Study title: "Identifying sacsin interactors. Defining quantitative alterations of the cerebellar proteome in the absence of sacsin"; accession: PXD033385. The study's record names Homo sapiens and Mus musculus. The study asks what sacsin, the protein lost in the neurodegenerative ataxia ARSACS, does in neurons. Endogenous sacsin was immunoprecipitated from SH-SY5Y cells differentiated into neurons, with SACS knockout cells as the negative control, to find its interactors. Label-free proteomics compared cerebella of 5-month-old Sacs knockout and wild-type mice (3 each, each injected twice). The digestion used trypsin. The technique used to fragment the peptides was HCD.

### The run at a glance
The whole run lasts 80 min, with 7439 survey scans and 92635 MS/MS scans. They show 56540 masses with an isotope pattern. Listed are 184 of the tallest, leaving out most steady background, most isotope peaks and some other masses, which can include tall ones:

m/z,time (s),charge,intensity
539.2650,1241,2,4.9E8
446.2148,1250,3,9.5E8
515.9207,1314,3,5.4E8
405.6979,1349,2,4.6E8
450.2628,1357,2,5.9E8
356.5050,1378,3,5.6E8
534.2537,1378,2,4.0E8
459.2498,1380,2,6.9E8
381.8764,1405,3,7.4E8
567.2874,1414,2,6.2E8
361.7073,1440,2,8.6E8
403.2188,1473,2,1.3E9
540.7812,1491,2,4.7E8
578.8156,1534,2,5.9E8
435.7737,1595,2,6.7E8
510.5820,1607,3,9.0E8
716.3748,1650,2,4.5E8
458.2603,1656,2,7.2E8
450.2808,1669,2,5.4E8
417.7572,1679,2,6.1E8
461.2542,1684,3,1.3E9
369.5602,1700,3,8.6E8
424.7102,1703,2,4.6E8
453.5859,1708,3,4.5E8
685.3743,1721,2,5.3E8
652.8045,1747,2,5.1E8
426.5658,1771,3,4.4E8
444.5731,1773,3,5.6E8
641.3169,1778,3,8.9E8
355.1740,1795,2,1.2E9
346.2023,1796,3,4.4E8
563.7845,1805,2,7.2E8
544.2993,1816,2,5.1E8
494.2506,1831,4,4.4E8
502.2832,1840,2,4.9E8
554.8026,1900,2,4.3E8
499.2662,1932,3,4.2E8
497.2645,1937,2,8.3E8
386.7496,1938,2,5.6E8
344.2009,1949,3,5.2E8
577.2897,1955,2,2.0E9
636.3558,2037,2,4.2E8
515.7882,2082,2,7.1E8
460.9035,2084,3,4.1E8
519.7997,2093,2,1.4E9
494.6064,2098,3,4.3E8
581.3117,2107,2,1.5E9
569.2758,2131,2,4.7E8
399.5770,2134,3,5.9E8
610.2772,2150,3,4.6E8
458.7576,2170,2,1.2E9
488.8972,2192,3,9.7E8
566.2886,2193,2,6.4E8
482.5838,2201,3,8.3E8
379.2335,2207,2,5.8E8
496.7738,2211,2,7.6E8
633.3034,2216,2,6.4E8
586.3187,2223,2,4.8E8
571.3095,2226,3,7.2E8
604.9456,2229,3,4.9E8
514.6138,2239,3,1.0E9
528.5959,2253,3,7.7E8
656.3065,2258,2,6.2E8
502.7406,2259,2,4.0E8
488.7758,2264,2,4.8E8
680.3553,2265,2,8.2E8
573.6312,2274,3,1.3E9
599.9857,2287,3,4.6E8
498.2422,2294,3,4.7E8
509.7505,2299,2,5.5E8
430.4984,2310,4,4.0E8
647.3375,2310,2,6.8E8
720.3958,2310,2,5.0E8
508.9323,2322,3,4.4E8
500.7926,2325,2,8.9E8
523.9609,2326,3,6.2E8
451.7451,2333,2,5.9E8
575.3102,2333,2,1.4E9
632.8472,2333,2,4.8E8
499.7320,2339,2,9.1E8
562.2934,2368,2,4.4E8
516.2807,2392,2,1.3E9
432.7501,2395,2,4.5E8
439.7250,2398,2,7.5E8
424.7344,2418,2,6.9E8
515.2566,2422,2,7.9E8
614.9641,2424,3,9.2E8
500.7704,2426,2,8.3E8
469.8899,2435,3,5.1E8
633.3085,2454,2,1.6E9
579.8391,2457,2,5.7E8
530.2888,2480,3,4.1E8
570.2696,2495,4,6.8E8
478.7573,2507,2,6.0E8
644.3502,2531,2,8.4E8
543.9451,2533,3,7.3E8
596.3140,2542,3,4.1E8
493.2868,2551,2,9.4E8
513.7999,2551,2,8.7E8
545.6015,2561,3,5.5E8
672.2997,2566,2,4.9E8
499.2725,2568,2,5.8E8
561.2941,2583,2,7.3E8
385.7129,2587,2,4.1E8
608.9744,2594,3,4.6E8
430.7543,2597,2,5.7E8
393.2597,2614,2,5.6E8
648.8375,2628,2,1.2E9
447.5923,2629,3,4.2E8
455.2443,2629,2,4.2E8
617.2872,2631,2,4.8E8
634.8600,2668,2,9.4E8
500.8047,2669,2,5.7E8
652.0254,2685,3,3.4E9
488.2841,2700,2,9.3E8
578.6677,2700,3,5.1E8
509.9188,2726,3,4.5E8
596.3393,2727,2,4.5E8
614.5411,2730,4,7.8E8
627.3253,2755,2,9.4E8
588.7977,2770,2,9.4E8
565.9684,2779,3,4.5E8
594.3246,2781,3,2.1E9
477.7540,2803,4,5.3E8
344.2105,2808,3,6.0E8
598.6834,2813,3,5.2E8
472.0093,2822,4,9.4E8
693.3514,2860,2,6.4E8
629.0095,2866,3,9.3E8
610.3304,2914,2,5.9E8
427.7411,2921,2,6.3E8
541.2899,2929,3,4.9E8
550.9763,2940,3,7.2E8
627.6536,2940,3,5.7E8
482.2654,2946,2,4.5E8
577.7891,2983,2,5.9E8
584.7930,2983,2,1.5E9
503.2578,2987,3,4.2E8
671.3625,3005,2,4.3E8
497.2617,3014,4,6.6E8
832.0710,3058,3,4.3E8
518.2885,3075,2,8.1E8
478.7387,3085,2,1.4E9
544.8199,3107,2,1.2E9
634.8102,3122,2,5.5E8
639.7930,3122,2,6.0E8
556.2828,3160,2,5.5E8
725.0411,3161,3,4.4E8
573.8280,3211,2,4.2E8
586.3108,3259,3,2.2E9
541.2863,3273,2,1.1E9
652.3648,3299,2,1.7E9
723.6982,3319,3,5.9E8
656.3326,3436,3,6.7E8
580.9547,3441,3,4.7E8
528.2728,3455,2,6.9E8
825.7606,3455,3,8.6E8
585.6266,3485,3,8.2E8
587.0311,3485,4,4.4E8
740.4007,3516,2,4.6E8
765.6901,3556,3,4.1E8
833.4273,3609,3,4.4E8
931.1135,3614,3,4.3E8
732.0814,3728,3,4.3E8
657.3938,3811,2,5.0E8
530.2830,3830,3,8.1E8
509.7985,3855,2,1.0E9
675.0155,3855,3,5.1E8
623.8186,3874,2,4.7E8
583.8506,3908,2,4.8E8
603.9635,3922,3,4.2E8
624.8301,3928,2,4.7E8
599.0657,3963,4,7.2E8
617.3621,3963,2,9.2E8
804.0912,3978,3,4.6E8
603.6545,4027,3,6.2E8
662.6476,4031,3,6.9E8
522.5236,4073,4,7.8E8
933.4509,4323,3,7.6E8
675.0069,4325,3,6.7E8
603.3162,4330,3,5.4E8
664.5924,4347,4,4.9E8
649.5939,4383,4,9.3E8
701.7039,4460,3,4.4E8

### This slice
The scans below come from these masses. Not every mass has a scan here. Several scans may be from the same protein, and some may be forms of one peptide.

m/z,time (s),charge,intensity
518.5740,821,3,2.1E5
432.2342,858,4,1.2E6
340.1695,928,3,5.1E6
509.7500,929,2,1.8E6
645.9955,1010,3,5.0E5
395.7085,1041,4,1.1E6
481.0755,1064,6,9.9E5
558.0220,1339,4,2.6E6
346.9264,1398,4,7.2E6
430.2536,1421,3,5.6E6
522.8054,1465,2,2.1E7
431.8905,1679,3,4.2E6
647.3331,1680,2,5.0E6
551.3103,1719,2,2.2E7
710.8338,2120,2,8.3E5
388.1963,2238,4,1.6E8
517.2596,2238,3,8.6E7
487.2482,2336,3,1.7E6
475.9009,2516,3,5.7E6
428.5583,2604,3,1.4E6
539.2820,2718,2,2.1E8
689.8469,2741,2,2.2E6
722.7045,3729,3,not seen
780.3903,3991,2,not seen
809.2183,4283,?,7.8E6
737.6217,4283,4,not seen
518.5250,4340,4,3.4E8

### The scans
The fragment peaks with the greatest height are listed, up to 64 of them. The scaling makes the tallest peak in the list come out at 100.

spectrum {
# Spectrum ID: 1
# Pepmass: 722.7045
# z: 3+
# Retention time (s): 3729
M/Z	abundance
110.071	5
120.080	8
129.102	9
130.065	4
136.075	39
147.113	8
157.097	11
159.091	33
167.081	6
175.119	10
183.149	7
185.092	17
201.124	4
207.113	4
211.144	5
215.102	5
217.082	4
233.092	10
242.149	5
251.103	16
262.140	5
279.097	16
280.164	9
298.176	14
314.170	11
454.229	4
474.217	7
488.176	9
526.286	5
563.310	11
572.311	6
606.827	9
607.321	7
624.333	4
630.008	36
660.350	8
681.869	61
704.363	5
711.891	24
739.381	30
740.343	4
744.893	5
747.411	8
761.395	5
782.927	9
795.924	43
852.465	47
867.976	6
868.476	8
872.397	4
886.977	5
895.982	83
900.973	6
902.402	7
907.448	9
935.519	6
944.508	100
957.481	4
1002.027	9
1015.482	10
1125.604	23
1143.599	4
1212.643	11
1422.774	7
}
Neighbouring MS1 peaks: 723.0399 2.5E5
Plausible peptides:
  YDPSLLDVRLSPNYVVC(+57.02)R (almost certain, 99%)
Source protein: Carbonic anhydrase-related protein (Ca8, P28651)
Labelled peaks: y16 2+ = 944.508, y15 2+ = 895.982, y11 2+ = 681.869, y14 2+ = 852.465, y13 2+ = 795.924, imm Y = 136.075, y16 3+ = 630.008, y12 2+ = 739.381, int(PS) = 185.092, b2 = 279.097, a2 = 251.103, int(PSL) = 298.176, int(PS-CO) = 157.097, y1 = 175.119, int(PSL-H2O) = 280.164, y7 = 907.448, y17 2+ = 1002.027, int(PS-H2O) = 167.081, int(DV) = 215.102, int(PSLLD) = 526.286, y15-H2O 2+ = 886.977, int(SL) = 201.124, y7 2+ = 454.229
Likely co-fragmented peptide: DEWGLAAPISPGPLTPMREK (3+), giving y1 = 147.113, b4 = 488.176, y5 = 660.350, y6 = 761.395, y10 = 1125.604, y11 = 1212.643, y13 = 1422.774

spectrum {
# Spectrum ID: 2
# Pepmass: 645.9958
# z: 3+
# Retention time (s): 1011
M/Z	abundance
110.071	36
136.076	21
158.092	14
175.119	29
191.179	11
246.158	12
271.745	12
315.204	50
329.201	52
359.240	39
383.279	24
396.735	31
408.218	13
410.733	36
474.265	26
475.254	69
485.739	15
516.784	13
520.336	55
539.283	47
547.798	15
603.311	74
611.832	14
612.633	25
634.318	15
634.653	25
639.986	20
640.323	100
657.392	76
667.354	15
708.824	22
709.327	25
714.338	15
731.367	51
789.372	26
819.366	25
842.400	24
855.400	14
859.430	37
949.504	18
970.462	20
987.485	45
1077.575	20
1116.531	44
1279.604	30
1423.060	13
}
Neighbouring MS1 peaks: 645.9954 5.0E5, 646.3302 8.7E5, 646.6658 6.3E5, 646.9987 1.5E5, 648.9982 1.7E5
Plausible peptides:
  LLRHHYEQQQEDLAR (almost certain, 99%)
Source protein: Chromodomain-helicase-DNA-binding protein 4 (Chd4, Q6PDQ2) (or a close relative)
Labelled peaks: precursor-NH3 3+ = 640.323, b5 = 657.392, y5 = 603.311, b7 2+ = 475.254, b4 = 520.336, b5 2+ = 329.201, y6 = 731.367, b8 2+ = 539.283, y8 = 987.485, y9 = 1116.531, y3 = 359.240, y7 = 859.430, imm H = 110.071, b6 2+ = 410.733, y10 = 1279.604, y1 = 175.119, y4 = 474.265, b12 2+ = 789.372, y11 2+ 13C = 709.327, b3 = 383.279, y7-NH3 = 842.400, y11 2+ = 708.824, imm Y = 136.076, precursor-H2O 3+ = 639.986, b8 = 1077.575, y8-NH3 = 970.462, b7 = 949.504, b10 2+ = 667.354, y6-NH3 = 714.338, y8-NH3 2+ = 485.739, y13 2+ = 855.400, y1-NH3 = 158.092, y2 = 246.158

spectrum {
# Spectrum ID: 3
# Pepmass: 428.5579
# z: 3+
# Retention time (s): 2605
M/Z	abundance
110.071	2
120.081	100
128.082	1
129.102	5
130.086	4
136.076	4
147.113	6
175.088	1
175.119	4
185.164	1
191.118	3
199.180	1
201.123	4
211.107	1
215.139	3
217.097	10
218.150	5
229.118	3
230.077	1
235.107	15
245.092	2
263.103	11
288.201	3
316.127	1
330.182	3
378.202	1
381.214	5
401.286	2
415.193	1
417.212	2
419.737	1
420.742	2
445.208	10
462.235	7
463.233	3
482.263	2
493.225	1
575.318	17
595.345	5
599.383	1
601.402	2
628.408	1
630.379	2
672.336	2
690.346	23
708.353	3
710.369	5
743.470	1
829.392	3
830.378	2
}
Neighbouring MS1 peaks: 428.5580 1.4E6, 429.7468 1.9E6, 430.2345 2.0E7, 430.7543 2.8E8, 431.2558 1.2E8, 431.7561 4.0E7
Plausible peptides:
  LYANLDLDFAK selected as M+1 (highly likely, 90%)
Source protein: Rapamycin-insensitive companion of mTOR (RICTOR, Q6R327, Homo sapiens)
Labelled peaks: imm F = 120.081, b6 = 690.346, b5 = 575.318, int(YA) = 235.107, int(DF) = 263.103, b4-NH3 = 445.208, b4 = 462.235, y1 = 147.113, y1-H2O = 129.102, y2 = 218.150, imm Y = 136.076, y2-NH3 = 201.123, y1-NH3 = 130.086, y6 = 708.353, b3-H2O = 330.182, int(LD) = 229.118, b6-H2O = 672.336

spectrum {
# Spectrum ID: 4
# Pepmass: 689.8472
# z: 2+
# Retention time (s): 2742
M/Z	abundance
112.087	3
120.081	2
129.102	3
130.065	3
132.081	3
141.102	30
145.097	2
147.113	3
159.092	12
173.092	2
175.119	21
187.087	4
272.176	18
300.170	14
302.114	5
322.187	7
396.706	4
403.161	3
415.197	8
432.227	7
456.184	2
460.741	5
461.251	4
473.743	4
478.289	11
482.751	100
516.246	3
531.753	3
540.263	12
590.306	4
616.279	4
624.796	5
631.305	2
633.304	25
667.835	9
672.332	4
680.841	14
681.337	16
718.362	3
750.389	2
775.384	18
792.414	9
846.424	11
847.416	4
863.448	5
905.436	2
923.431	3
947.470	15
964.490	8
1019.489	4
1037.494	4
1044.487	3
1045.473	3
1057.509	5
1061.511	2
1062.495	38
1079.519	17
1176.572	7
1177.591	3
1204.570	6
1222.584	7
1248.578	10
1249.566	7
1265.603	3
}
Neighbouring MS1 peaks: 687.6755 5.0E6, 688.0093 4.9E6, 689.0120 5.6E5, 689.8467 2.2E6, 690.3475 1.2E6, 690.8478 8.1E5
Plausible peptides:
  IWDTAGQERFR (more likely than not, 65%)
  LWDTAGQERFR (less likely, 30%)
Leucine and isoleucine cannot be told apart here.
Source protein: Ras-related protein Rab-1B (Rab1b, Q9D1G1) (or a close relative)
Labelled peaks, taking the likeliest candidate: y8 2+ = 482.751, y9-NH3 = 1062.495, y10 2+ = 633.304, y1 = 175.119, y6-NH3 = 775.384, a2 = 272.176, y9 = 1079.519, precursor-NH3 2+ = 681.337, y8-NH3 = 947.470, precursor-H2O 2+ = 680.841, b2 = 300.170, imm W = 159.092, y9 2+ = 540.263, y7-NH3 = 846.424, y3 = 478.289, y10-NH3 = 1248.578, y6 = 792.414, y8 = 964.490, b3 = 415.197, y2 = 322.187, a10 = 1176.572, y7 2+ = 432.227, b10 = 1204.570, int(WD) = 302.114, y7 = 863.448, y10-NH3 2+ = 624.796, b9 = 1057.509, y6 2+ = 396.706, y4-NH3 = 590.306, y8-H2O 2+ = 473.743, imm R-NH3 = 112.087, int(WDT) = 403.161, y9-NH3 2+ = 531.753, y5-NH3 = 718.362, b4 = 516.246, y10 = 1265.603, imm F = 120.081, int(TA) = 173.092, int(TA-CO) = 145.097, y9-H2O = 1061.511

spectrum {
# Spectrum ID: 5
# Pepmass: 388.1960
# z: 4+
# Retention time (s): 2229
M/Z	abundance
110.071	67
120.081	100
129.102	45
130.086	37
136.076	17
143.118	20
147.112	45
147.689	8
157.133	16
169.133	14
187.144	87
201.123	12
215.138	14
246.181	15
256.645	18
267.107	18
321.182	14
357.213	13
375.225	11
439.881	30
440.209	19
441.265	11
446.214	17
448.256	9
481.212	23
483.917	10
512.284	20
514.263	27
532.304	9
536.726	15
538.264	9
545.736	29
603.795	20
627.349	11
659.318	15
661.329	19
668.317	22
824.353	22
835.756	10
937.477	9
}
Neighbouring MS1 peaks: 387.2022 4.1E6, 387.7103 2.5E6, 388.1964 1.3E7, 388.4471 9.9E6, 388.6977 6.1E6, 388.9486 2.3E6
Plausible peptides:
  TLEDRFFEHEVK (almost certain, 99%)
Source protein: V-type proton ATPase subunit d 1 (Atp6v0d1, P51863)
Labelled peaks: imm F = 120.081, a2 = 187.144, imm H = 110.071, y1-H2O = 129.102, y1 = 147.112, y1-NH3 = 130.086, int(LEDR) = 514.263, y10 2+ = 668.317, y9 2+ = 603.795, y4 = 512.284, y4 2+ = 256.645, int(EH) = 267.107, b7-H2O 2+ = 446.214, y2 = 246.181, y10-H2O 2+ = 659.318, b2 = 215.138, y3-H2O = 357.213, y3 = 375.225

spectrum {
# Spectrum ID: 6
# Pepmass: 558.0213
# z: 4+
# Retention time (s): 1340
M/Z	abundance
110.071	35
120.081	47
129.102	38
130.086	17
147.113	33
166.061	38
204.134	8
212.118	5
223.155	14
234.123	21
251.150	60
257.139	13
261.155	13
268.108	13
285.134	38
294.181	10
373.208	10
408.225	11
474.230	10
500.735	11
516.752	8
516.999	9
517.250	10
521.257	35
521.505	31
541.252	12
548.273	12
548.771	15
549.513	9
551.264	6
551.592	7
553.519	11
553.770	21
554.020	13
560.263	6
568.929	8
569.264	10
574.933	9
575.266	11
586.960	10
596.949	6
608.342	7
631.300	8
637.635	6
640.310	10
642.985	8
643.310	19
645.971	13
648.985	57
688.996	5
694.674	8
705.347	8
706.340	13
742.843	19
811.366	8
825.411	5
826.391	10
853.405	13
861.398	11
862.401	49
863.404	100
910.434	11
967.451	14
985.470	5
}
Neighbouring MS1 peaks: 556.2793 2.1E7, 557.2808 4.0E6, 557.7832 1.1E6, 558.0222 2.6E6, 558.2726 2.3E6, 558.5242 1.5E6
Plausible peptides:
  FHWGRENQRGSEHTVNFK (almost certain, 99%)
Source protein: Carbonic anhydrase-related protein (Ca8, P28651)
Labelled peaks: y16 3+ = 648.985, imm F = 120.081, y1-H2O = 129.102, b2 = 285.134, imm H = 110.071, y17 4+ = 521.257, y1 = 147.113, y17 4+ 13C = 521.505, precursor-NH3 4+ = 553.770, b12 2+ = 742.843, y1-NH3 = 130.086, b16 3+ = 645.971, precursor-NH3 4+ 13C = 554.020, a2 = 257.139, b13 3+ = 541.252, precursor-H2O 4+ = 553.519, y3 = 408.225, b14 3+ 13C = 575.266, y15 3+ = 586.960, y2 = 294.181, b14 3+ = 574.933, y17 3+ = 694.674, b13 2+ = 811.366, y5 = 608.342

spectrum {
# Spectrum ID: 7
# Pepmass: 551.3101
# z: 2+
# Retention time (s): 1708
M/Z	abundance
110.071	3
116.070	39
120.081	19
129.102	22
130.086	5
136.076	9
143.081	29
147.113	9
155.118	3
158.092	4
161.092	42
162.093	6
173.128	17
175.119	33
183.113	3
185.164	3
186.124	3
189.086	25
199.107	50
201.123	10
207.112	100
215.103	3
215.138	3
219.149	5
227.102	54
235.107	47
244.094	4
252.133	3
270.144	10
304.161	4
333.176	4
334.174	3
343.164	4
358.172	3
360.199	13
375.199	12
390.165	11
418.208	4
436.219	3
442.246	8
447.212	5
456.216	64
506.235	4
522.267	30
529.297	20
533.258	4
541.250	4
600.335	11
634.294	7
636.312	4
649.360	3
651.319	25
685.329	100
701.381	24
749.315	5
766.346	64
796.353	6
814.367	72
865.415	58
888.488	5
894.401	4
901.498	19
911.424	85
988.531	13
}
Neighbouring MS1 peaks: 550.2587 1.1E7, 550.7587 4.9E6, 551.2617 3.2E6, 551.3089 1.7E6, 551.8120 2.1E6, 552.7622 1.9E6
Plausible peptides:
  LSSLTAPVGEK (highly likely, 90%)
Source protein: Trafficking protein particle complex subunit 12 (Trappc12, Q8K2L8)
Labelled peaks: y7 = 701.381, y1-H2O = 129.102, y5 = 529.297, y9 = 901.498, a2 = 173.128, y10 = 988.531, y6 = 600.335, b3-H2O = 270.144, b2 = 201.123, y1 = 147.113, y9-H2O 2+ = 442.246, y1-NH3 = 130.086, y3 = 333.176, b2-H2O = 183.113

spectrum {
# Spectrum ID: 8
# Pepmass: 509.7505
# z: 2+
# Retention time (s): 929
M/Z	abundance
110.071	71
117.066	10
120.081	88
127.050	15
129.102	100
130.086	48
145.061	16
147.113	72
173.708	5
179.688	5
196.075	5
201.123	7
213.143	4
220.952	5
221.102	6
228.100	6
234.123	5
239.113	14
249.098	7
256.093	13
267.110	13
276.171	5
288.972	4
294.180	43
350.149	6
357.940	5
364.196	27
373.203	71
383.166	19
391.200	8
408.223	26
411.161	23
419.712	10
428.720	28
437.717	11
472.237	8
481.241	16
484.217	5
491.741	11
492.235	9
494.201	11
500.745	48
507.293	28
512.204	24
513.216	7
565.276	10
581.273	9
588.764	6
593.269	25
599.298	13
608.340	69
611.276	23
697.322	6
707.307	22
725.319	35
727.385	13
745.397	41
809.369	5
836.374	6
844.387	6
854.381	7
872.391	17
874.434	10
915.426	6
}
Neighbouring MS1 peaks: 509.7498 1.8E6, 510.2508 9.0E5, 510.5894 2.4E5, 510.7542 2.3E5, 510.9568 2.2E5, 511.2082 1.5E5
Compared with scan 6, the neutral mass is about 1210.57 Da lighter. The peaks in common include that scan's y1, y2, y3 and y5.
Plausible peptides:
  GSEHTVNFK (almost certain, 99%)
Source protein: Carbonic anhydrase-related protein (Ca8, P28651)
Labelled peaks: y1-H2O = 129.102, imm F = 120.081, y1 = 147.113, imm H = 110.071, y6 2+ = 373.203, y5 = 608.340, y1-NH3 = 130.086, precursor-H2O 2+ = 500.745, y2 = 294.180, y6 = 745.397, b7 = 725.319, y7-H2O 2+ = 428.720, y4 = 507.293, y6-H2O 2+ = 364.196, y3 = 408.223, b6-H2O = 593.269, b5 = 512.204, b6 = 611.276, b4 = 411.161, b7-H2O = 707.307, a4 = 383.166, b8 = 872.391, y8 2+ = 481.241, b2 = 145.061, b2-H2O = 127.050, int(HT) = 239.113, int(EH) = 267.110, y6-H2O = 727.385, b3-H2O = 256.093, y7 2+ = 437.717, b5-H2O = 494.201, y7 = 874.434, a2 = 117.066, y8-H2O 2+ = 472.237, y3-NH3 = 391.200, b8-H2O = 854.381, int(TV) = 201.123, int(EH-H2O) = 249.098, a7 = 697.322, int(HT-H2O) = 221.102, a8 = 844.387, a5 = 484.217, y2-H2O = 276.171

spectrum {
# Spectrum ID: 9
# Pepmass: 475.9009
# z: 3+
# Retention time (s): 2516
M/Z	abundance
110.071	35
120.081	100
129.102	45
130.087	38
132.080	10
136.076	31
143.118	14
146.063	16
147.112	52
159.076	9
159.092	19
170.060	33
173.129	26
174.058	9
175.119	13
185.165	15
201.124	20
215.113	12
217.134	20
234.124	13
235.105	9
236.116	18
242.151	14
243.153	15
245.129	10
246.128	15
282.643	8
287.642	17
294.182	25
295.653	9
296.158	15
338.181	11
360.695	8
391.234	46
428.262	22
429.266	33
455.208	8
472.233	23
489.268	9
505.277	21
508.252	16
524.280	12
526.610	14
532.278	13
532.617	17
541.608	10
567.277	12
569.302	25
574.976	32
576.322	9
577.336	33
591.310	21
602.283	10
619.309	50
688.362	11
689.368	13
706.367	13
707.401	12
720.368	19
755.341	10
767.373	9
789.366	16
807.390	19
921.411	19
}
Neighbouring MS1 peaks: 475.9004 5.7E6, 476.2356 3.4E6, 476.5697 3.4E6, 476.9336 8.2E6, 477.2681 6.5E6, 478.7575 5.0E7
Plausible peptides:
  WREFSTNNPFK (almost certain, 99%)
Source protein: Chromodomain-helicase-DNA-binding protein 4 (Chd4, Q6PDQ2)
Labelled peaks: imm F = 120.081, y1 = 147.112, b4 = 619.309, y3 = 391.234, y1-H2O = 129.102, y1-NH3 = 130.087, y2 = 294.182, b3 = 472.233, y4 = 505.277, y6 = 720.368, imm W = 159.092, b7 = 921.411, b6 = 807.390, b6-H2O = 789.366, b4-NH3 = 602.283, b3-NH3 = 455.208, y6 2+ = 360.695

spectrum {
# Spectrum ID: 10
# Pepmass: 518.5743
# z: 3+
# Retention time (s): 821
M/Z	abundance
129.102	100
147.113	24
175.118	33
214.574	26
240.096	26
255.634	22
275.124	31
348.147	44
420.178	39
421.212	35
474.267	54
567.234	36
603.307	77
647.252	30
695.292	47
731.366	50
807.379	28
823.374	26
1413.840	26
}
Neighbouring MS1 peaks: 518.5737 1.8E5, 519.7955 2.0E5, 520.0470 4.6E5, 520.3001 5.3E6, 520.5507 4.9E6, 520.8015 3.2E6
Compared with scan 2, this peptide measures about 382.26 Da lighter. The peaks in common include that scan's y1, y4, y5 and y6. Shifted by that mass, divided by the ion's charge: that scan's b5 to 275.124 (b2 here), b7 to 567.234 (b4 here), b8 2+ to 348.147 (b5 2+ here).
Plausible peptides:
  HHYEQQQEDLAR (almost certain, 99%)
Source protein: Chromodomain-helicase-DNA-binding protein 4 (Chd4, Q6PDQ2) (or a close relative)
Labelled peaks: y5 = 603.307, y4 = 474.267, y6 = 731.366, b5 = 695.292, b5 2+ = 348.147, b3-H2O = 420.178, b4 = 567.234, y7-H2O 2+ = 421.212, y1 = 175.118, b2 = 275.124

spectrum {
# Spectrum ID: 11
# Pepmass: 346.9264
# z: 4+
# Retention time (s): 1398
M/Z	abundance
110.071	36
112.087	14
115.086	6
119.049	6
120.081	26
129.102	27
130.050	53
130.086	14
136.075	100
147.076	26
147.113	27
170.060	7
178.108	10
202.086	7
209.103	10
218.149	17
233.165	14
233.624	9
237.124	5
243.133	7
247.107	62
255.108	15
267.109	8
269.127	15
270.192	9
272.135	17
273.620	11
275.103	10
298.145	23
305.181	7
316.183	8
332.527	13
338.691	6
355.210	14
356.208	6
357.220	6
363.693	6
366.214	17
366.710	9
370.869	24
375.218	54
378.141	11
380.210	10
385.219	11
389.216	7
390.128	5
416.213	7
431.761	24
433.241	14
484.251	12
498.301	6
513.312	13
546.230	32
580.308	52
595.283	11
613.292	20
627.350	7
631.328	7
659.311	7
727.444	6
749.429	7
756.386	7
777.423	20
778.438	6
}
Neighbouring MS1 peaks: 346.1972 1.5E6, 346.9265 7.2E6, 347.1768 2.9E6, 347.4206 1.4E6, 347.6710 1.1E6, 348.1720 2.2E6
Plausible peptides:
  (-18.01)-EYDRLLEEHAK (more likely than not, 65%)
Source protein: B-cell receptor-associated protein 31 (Bcap31, Q61335), if the peptide is right
Labelled peaks: imm Y = 136.075, a2 = 247.107, imm H = 110.071, b4 = 546.230, y1-H2O = 129.102, y1 = 147.113, y9 3+ = 370.869, y5-H2O 2+ = 298.145, y5 = 613.292, int(DR) = 272.135, y2 = 218.149, y3 = 355.210, imm R-NH3 = 112.087, y1-NH3 = 130.086, y8 3+ = 332.527, y4 = 484.251, int(DRL) = 385.219, y5-H2O = 595.283, b4 2+ = 273.620, b2 = 275.103, y3 2+ = 178.108, int(HA) = 209.103, y4-H2O 2+ = 233.624, int(RL) = 270.192, int(EH) = 267.109, int(LE) = 243.133, b5 = 659.311, int(DRLL) = 498.301, y6 2+ = 363.693, b3 = 390.128

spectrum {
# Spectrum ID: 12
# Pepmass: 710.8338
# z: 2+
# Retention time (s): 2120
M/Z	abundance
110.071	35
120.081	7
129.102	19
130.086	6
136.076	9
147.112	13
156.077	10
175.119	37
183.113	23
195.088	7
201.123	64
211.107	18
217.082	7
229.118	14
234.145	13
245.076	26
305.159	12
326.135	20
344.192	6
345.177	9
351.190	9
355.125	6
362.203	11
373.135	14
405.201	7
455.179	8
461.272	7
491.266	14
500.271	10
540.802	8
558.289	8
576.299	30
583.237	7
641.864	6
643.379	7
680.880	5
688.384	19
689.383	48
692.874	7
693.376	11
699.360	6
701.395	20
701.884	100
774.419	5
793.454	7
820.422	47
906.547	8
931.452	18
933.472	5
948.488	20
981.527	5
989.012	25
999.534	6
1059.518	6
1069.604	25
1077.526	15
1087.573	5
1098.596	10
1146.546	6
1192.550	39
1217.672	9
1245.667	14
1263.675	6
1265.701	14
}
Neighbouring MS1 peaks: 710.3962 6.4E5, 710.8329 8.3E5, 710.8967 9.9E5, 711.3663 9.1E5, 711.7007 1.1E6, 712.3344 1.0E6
Plausible peptides:
  EVDEQMLS(+27.99)VQSK (highly likely, 90%)
Source protein: Tubulin beta-4A chain (Tubb4a, Q9D6F9)
Labelled peaks: a2 = 201.123, y6 = 689.383, y7 = 820.422, y10 = 1192.550, y5 = 576.299, int(DE) = 245.076, y8 = 948.488, b3-H2O = 326.135, y1-H2O = 129.102, b2-H2O = 211.107, y8-NH3 = 931.452, y9 = 1077.526, b2 = 229.118, int(DEQ) = 373.135, y1 = 147.112, y2 = 234.145, y3 = 362.203, y3-NH3 = 345.177, y5-H2O = 558.289, b4-H2O = 455.179, int(DE-CO) = 217.082, y4 = 461.272, b5-H2O = 583.237, y1-NH3 = 130.086, int(DEQ-H2O) = 355.125, y9-H2O = 1059.518, y3-H2O = 344.192

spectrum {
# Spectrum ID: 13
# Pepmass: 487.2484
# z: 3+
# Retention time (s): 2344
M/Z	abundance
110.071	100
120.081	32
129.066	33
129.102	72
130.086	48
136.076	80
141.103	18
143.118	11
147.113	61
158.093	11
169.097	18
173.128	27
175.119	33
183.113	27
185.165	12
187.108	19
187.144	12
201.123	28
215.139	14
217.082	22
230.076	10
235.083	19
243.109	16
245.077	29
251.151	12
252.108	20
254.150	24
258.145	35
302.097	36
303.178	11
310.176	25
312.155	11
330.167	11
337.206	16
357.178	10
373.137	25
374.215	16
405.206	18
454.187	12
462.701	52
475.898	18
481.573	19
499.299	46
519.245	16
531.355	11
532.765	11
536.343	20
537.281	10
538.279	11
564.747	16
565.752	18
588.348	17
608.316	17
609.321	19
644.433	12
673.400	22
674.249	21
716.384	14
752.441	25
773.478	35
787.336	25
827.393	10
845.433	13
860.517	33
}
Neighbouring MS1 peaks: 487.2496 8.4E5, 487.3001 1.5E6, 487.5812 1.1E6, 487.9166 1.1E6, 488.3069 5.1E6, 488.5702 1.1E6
Plausible peptides:
  NHDSGYLHLLYK (almost certain, 99%)
Source protein: Nuclear pore complex protein Nup214 (Nup214, Q80U93)
Labelled peaks: imm H = 110.071, imm Y = 136.076, y1-H2O = 129.102, y1 = 147.113, b8 2+ = 462.701, y1-NH3 = 130.086, b7 = 787.336, y2 = 310.176, y5 = 673.400, b6 = 674.249, y4 = 536.343, b2 = 252.108, b2-NH3 = 235.083, precursor-NH3 3+ = 481.573, b9 2+ = 519.245, y5 2+ = 337.206, b8-NH3 2+ = 454.187

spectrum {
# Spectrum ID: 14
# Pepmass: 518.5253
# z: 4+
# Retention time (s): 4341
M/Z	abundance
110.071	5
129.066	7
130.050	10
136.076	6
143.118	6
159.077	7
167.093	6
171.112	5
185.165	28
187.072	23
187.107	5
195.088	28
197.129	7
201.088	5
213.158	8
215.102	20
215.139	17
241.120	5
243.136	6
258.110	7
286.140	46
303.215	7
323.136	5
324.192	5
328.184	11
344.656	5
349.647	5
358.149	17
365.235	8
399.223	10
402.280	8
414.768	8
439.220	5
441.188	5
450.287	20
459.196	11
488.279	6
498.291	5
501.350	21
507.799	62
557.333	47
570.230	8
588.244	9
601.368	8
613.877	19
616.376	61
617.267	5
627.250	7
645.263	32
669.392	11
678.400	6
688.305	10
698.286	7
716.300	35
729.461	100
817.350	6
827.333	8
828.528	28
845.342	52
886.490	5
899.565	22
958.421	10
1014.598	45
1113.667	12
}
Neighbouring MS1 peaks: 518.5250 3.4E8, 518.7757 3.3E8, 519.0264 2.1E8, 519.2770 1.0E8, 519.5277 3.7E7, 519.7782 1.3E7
Plausible peptides:
  GHYTEGAELVDAVLDVVRK (almost certain, 99%)
Source protein: Tubulin beta-4A chain (Tubb4a, Q9D6F9) (or a close relative)
Labelled peaks: y6 = 729.461, y9 2+ = 507.799, y5 = 616.376, b8 = 845.342, y10 2+ = 557.333, int(VDA) = 286.140, y9 = 1014.598, b7 = 716.300, b6 = 645.263, b2 = 195.088, int(LV-CO) = 185.165, y7 = 828.528, int(EG) = 187.072, y8 = 899.565, y4 = 501.350, int(VD) = 215.102, y8 2+ = 450.287, y11 2+ = 613.877, int(EL-CO) = 215.139, b3 = 358.149, y10 = 1113.667, int(LVD) = 328.184, y12-H2O 2+ = 669.392, b4 = 459.196, int(LVDA) = 399.223, a7 = 688.305, b9 = 958.421, b5 = 588.244, y7 2+ = 414.768, y3 = 402.280, int(LV) = 213.158, b8-H2O = 827.333, b5-H2O = 570.230, y6 2+ = 365.235, b6-H2O = 627.250, y2 = 303.215, int(EGA) = 258.110, int(EG-CO) = 159.077, int(GA) = 129.066, b7-H2O = 698.286, int(AV-CO) = 143.118, imm Y = 136.076, y12 2+ = 678.400, a2 = 167.093, a8 = 817.350, int(EL) = 243.136, imm H = 110.071, int(VD-CO) = 187.107, b7-H2O 2+ = 349.647, b4-H2O = 441.188, a6 = 617.267, b6 2+ = 323.136, int(AE) = 201.088, int(AV) = 171.112

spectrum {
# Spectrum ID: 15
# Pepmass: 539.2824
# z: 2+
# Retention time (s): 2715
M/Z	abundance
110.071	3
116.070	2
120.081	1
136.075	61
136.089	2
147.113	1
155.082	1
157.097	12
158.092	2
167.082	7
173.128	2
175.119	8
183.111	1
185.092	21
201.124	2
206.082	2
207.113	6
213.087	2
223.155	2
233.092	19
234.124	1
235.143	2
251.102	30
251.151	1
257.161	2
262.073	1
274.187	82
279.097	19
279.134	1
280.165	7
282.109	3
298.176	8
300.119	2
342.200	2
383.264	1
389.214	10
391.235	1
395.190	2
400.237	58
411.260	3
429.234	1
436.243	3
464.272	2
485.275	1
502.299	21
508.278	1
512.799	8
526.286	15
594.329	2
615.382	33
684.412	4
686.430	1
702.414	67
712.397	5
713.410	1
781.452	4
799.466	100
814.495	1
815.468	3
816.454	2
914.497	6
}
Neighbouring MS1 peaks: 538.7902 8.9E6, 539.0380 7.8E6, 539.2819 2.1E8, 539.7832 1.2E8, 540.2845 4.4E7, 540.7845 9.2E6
Relative to scan 1, the neutral mass is about 1088.54 Da lighter. Shared peaks include scan 1's b2 and y1. Moved by the same mass, divided by the ion's charge: scan 1's y16 2+ to 400.237 (y7 2+ here).
Plausible peptides:
  YDPSLLDVR (almost certain, 99%)
Source protein: Carbonic anhydrase-related protein (Ca8, P28651)
Labelled peaks: y7 = 799.466, y2 = 274.187, y6 = 702.414, imm Y = 136.075, y7 2+ = 400.237, y5 = 615.382, a2 = 251.102, int(PS) = 185.092, y4 = 502.299, b2 = 279.097, int(PSLLD) = 526.286, int(PS-CO) = 157.097, y3 = 389.214, int(PSL) = 298.176, y1 = 175.119, int(PSL-H2O) = 280.165, int(PS-H2O) = 167.082, y8 = 914.497, y7-H2O = 781.452, int(PSLL) = 411.260, int(DPS-H2O) = 282.109, int(LLD) = 342.200, int(DP) = 213.087, y2-NH3 = 257.161, int(DPS) = 300.119, int(SL-CO) = 173.128, int(SL) = 201.124, y1-NH3 = 158.092, int(SLLD) = 429.234, int(SL-H2O) = 183.111, y4-NH3 = 485.275, y7-H2O 2+ = 391.235

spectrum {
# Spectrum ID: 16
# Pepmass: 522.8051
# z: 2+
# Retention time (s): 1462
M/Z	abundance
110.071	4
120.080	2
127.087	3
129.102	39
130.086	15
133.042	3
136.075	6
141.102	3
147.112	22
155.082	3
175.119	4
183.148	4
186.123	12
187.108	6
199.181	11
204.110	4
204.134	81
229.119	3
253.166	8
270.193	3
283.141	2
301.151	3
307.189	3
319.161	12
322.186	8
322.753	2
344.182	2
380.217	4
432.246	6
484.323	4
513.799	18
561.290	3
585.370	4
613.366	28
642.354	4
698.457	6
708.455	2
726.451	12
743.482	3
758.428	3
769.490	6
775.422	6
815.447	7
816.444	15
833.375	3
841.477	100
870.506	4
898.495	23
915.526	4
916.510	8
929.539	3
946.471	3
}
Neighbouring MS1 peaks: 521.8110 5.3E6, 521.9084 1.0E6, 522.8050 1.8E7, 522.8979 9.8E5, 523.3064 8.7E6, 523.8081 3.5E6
Plausible peptides:
  IRTIELDGK (almost certain, 99%)
Source protein: Ras-related protein Rab-1B (Rab1b, Q9D1G1) (or a close relative)
Labelled peaks: b7 = 841.477, y2 = 204.134, y1-H2O = 129.102, b5 = 613.366, b8 = 898.495, y1 = 147.112, precursor-H2O 2+ = 513.799, y1-NH3 = 130.086, b6 = 726.451, y2-H2O = 186.123, y3 = 319.161, b2-NH3 = 253.166, a6 = 698.457, y7 = 775.422, y4 = 432.246, y2-NH3 = 187.108, b4 = 484.323, a8 = 870.506, a5 = 585.370, b2 = 270.193, y3-H2O = 301.151, int(LD) = 229.119, b5 2+ = 307.189, y5 = 561.290, int(TIE) = 344.182

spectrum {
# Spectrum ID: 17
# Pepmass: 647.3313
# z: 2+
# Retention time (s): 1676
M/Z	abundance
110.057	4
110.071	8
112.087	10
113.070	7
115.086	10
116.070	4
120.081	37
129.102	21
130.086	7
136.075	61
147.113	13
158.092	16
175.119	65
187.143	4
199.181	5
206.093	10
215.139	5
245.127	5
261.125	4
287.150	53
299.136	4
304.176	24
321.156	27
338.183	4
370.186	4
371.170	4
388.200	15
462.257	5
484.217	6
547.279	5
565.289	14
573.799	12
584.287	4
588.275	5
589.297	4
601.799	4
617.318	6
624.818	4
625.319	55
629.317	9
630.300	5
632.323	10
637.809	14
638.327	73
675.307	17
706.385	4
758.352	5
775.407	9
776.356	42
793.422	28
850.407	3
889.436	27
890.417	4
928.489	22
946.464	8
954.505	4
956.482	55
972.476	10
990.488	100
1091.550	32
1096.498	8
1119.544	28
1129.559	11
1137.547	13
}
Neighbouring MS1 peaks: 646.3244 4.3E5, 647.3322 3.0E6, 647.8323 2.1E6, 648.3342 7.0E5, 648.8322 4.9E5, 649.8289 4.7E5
Plausible peptides:
  FRTITSSYYR (almost certain, 99%)
Source protein: Ras-related protein Rab-1B (Rab1b, Q9D1G1) (or a close relative)
Labelled peaks: y8 = 990.488, precursor-H2O 2+ = 638.327, y1 = 175.119, imm Y = 136.075, b8 = 956.482, b2-NH3 = 287.150, y6 = 776.356, imm F = 120.081, a9 = 1091.550, b7 = 793.422, b9 = 1119.544, y2-NH3 = 321.156, y7 = 889.436, b2 = 304.176, a8 = 928.489, y5 = 675.307, y1-NH3 = 158.092, b3-NH3 = 388.200, y9-NH3 2+ = 565.289, y9 2+ = 573.799, y9-NH3 = 1129.559, y8-H2O = 972.476, imm R-NH3 = 112.087, b7-H2O = 775.407, y3-NH3 = 484.217, y4 = 588.275, int(TI) = 215.139, y6-H2O = 758.352, y2 = 338.183, int(TI-CO) = 187.143, b6 = 706.385

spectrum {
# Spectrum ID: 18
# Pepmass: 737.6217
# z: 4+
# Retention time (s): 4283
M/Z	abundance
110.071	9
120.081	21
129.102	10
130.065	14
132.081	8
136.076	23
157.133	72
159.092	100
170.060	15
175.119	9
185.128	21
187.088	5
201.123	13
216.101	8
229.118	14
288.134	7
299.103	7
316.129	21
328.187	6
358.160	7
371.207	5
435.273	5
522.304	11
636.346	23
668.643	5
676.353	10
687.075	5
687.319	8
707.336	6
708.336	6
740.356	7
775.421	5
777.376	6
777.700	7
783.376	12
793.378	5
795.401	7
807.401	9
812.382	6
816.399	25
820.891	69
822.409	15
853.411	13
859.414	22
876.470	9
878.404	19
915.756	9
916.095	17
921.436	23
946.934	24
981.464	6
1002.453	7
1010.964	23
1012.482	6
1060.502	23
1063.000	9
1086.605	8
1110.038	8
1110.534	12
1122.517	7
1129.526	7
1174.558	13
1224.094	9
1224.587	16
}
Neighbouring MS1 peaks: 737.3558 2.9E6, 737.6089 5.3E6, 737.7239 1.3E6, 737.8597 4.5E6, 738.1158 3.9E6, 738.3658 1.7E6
Plausible peptides:
  LHLQSTDYGNFLANEASPLTVSVIDDK (about even, 60%)
Source protein: V-type proton ATPase subunit d 1 (Atp6v0d1, P51863), if the peptide is right
Labelled peaks: imm Y = 136.076, imm F = 120.081, y1-H2O = 129.102, y6 = 676.353, imm H = 110.071, y8 = 876.470, y10 = 1086.605, b10 = 1129.526, b7 = 795.401, y7 = 775.421
Likely co-fragmented peptide: ALWEVEVVQHDPC(+57.02)RGGAGYWNSLFR (4+), giving y1 = 175.119, b2 = 185.128, b3 = 371.207, y3 = 435.273, y4 = 522.304, y5 = 636.346

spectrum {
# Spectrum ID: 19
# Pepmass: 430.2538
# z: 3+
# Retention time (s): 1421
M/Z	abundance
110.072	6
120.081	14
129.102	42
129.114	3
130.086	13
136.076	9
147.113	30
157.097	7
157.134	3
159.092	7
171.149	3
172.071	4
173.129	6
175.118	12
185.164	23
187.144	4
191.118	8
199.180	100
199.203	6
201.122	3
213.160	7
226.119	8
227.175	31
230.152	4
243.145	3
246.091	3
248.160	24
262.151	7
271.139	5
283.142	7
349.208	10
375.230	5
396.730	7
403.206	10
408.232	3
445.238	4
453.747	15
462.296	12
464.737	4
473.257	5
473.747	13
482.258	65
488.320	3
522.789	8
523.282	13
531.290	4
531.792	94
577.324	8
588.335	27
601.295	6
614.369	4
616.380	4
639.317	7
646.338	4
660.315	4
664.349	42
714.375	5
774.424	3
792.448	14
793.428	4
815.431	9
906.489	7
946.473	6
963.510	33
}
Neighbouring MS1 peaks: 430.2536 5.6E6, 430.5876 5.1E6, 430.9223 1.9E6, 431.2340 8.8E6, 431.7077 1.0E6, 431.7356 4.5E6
Plausible peptides:
  LLVGNKSDLTTK (almost certain, 99%)
Source protein: Ras-related protein Rab-1B (Rab1b, Q9D1G1) (or a close relative)
Labelled peaks: a2 = 199.180, y10 2+ = 531.792, y9 2+ = 482.258, y1-H2O = 129.102, y6 = 664.349, y9 = 963.510, b2 = 227.175, y1 = 147.113, y11 2+ = 588.335, y2 = 248.160, int(LV-CO) = 185.164, y8 2+ = 453.747, y7 = 792.448, y10-NH3 2+ = 523.282, y1-NH3 = 130.086, y9-NH3 2+ = 473.747, y4 = 462.296, y3 = 349.208, y5 = 577.324, y10-H2O 2+ = 522.789, y7 2+ = 396.730, int(VG) = 157.097, int(LV) = 213.160, y8 = 906.489, int(VGN) = 271.139, y9-H2O 2+ = 473.257, y8-NH3 2+ = 445.238, y2-H2O = 230.152, int(GN) = 172.071, y6-H2O = 646.338, int(NK) = 243.145

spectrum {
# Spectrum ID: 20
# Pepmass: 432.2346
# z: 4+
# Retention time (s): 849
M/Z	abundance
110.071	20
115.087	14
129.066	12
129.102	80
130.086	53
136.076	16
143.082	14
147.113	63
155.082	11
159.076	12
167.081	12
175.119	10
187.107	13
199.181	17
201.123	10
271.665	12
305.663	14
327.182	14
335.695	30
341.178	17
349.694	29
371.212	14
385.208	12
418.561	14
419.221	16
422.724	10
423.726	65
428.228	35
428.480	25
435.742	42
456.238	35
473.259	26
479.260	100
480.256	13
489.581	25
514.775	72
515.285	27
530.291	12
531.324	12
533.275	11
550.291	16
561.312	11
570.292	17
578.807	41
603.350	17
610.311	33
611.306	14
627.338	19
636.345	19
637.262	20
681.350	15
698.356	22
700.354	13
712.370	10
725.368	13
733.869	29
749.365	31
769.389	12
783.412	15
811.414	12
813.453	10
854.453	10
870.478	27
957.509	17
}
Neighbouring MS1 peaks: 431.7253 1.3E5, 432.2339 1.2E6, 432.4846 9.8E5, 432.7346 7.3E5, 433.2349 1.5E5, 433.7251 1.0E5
Plausible peptides:
  KRMGPGAASGGERPNLK (almost certain, 99%)
Source protein: Ras-related protein Rab-1B (Rab1b, Q9D1G1)
Labelled peaks: y9 2+ = 479.260, y1-H2O = 129.102, y10 2+ = 514.775, y1 = 147.113, y1-NH3 = 130.086, y8 2+ = 435.742, y12 2+ = 578.807, b4-NH3 = 456.238, b6-NH3 = 610.311, b15 2+ = 733.869, b7 2+ = 349.694, y8 = 870.478, b4 = 473.259, b15 3+ = 489.581, b6 = 627.338, y9 = 957.509, y12-NH3 2+ = 570.292, b7-NH3 2+ = 341.178, y11 2+ = 550.291, b13 3+ = 419.221, b7-NH3 = 681.350, y13 3+ = 418.561, b6-NH3 2+ = 305.663, int(AA) = 143.082, int(AA-CO) = 115.087, b15-NH3 2+ = 725.368, int(AS) = 159.076, int(GA) = 129.066, b8 2+ = 385.208, int(GP) = 155.082, y16 3+ = 533.275, y7 = 813.453, y15-H2O 2+ = 712.370

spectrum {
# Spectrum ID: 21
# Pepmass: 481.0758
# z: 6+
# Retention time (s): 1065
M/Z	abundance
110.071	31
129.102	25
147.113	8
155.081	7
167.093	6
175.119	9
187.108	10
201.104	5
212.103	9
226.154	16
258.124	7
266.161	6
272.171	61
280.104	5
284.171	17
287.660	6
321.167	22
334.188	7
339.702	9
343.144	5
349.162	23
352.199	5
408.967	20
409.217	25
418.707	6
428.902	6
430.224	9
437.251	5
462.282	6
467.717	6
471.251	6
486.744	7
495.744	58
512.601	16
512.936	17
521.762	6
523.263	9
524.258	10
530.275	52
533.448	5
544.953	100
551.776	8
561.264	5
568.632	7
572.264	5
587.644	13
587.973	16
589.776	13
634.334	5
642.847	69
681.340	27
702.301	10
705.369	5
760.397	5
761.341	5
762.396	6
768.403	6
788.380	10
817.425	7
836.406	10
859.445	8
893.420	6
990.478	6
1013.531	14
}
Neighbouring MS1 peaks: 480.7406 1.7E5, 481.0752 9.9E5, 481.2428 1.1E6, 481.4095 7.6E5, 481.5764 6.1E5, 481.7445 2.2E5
Plausible peptides:
  MPGGPKPGGGPGMGAPGGHPKPPHRGGGEPR (highly likely, 90%)
Source protein: Splicing factor, proline- and glutamine-rich (Sfpq, Q8VIJ6)
Labelled peaks: y16 3+ = 544.953, y12 2+ = 642.847, y2 = 272.171, b12 2+ = 495.744, y10 2+ = 530.275, imm H = 110.071, int(PGGH) = 349.162, y15 3+ 13C = 512.936, int(PK) = 226.154, y15 3+ = 512.601, y18 3+ = 587.644, b14 2+ = 589.776, b10 = 836.406, y1 = 175.119, int(PGG) = 212.103, int(PG) = 155.081, b12-H2O 2+ = 486.744, a3 = 258.124, y17 3+ = 568.632, y12 3+ = 428.902, b10 2+ = 418.707, b12 = 990.478, y10-NH3 2+ = 521.762, y15 2+ = 768.403, b13 2+ = 561.264, y12-NH3 2+ = 634.334, int(PGGPK) = 437.251, a2 = 201.104, b4 = 343.144

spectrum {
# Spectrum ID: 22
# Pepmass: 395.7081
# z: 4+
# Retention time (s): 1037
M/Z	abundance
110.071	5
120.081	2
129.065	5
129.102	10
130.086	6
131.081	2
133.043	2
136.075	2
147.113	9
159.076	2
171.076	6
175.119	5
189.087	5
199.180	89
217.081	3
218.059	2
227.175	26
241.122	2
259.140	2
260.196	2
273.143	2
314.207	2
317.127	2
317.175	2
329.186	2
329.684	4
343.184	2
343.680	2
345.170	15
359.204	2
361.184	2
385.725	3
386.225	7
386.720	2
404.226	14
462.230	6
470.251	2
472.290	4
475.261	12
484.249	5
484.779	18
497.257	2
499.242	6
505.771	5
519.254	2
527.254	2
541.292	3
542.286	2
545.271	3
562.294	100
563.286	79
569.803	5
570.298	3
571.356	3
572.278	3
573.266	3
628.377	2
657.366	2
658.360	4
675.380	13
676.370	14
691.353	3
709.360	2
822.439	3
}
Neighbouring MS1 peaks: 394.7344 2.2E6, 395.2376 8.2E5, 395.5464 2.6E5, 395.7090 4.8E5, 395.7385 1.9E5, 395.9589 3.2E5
Plausible peptides:
  RMGPGAAS(-18.01)GGERPNLK (less likely, 20%)
  RMGPGAASGGE(-18.01)RPNLK (less likely, 15%)
Positional isomers that this scan does not fully resolve.
Source protein: Ras-related protein Rab-1B (Rab1b, Q9D1G1), if the peptide is right
Labelled peaks, taking the likeliest candidate: b3 = 345.170, y1-H2O = 129.102, y1 = 147.113, b5 = 499.242, y1-NH3 = 130.086, y12 2+ = 569.803, y10 2+ = 505.771, y11 2+ = 541.292, b5-H2O 2+ = 241.122, y10-NH3 2+ = 497.257, y2 = 260.196, y9 2+ = 470.251, a3 = 317.175

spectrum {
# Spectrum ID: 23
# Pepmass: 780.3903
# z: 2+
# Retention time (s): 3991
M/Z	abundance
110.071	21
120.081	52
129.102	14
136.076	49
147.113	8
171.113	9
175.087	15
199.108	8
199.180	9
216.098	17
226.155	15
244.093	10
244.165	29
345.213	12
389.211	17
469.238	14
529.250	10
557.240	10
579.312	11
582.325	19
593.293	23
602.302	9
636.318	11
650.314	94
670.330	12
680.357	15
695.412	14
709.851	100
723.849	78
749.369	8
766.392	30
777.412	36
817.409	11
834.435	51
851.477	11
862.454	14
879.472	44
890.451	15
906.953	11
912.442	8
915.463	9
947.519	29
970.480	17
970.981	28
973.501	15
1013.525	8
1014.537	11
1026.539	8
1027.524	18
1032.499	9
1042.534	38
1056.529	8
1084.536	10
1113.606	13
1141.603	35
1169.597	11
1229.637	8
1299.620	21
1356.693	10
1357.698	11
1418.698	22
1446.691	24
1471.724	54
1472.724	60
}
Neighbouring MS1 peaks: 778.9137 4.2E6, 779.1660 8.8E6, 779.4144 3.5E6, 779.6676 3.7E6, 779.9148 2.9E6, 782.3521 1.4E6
Plausible peptides: no confident match

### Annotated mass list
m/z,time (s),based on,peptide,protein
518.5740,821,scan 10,HHYEQQQEDLAR,Chd4 (or a close relative)
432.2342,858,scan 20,KRMGPGAASGGERPNLK,Rab1b
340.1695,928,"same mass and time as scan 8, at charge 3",GSEHTVNFK,Ca8
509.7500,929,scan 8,GSEHTVNFK,Ca8
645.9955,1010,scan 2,LLRHHYEQQQEDLAR,Chd4 (or a close relative)
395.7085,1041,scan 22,RMGPGAAS(-18.01)GGERPNLK (only a guess),"Rab1b, if the peptide is right"
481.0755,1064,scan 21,MPGGPKPGGGPGMGAPGGHPKPPHRGGGEPR,Sfpq
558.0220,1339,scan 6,FHWGRENQRGSEHTVNFK,Ca8
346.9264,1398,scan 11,(-18.01)-EYDRLLEEHAK (uncertain),"Bcap31, if the peptide is right"
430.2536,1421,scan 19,LLVGNKSDLTTK,Rab1b (or a close relative)
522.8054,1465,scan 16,IRTIELDGK,Rab1b (or a close relative)
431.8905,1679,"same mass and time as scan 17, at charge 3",FRTITSSYYR,Rab1b (or a close relative)
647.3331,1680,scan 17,FRTITSSYYR,Rab1b (or a close relative)
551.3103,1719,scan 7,LSSLTAPVGEK,Trappc12
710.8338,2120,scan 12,EVDEQMLS(+27.99)VQSK,Tubb4a
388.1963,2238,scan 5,TLEDRFFEHEVK,Atp6v0d1
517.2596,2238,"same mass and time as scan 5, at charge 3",TLEDRFFEHEVK,Atp6v0d1
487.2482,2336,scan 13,NHDSGYLHLLYK,Nup214
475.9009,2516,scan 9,WREFSTNNPFK,Chd4
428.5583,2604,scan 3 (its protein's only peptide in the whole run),LYANLDLDFAK selected as M+1,RICTOR (rests on one peptide)
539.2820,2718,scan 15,YDPSLLDVR,Ca8
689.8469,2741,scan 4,IWDTAGQERFR (I or L uncertain),Rab1b (or a close relative)
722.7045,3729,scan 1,YDPSLLDVRLSPNYVVC(+57.02)R,Ca8
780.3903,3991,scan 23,unlabelled,-
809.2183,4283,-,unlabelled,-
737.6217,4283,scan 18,LHLQSTDYGNFLANEASPLTVSVIDDK (uncertain),"Atp6v0d1, if the peptide is right"
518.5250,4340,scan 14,GHYTEGAELVDAVLDVVRK,Tubb4a (or a close relative)

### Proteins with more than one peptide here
- Scans 1, 6, 8 and 15: 4 peptides of Carbonic anhydrase-related protein (Ca8, P28651). These scans cover residues 62-79 and 118-135 of its 291 residues.
- Scans 2, 9 and 10: 3 peptides of Chromodomain-helicase-DNA-binding protein 4 (Chd4, Q6PDQ2). These scans cover residues 202-212 and 1310-1324 of its 1915 residues. 2 of the peptides could also come from a close relative.
- Scans 4, 16, 17, 19 and 20: 5 peptides of Ras-related protein Rab-1B (Rab1b, Q9D1G1). These scans cover residues 47-55, 61-79, 117-128 and 171-187 of its 201 residues. 4 of the peptides could also come from a close relative. Scan 22 may belong here too.
- Scans 12 and 14: 2 peptides of Tubulin beta-4A chain (Tubb4a, Q9D6F9). These scans cover residues 104-122 and 325-336 of its 444 residues. 1 of the peptides could also come from a close relative.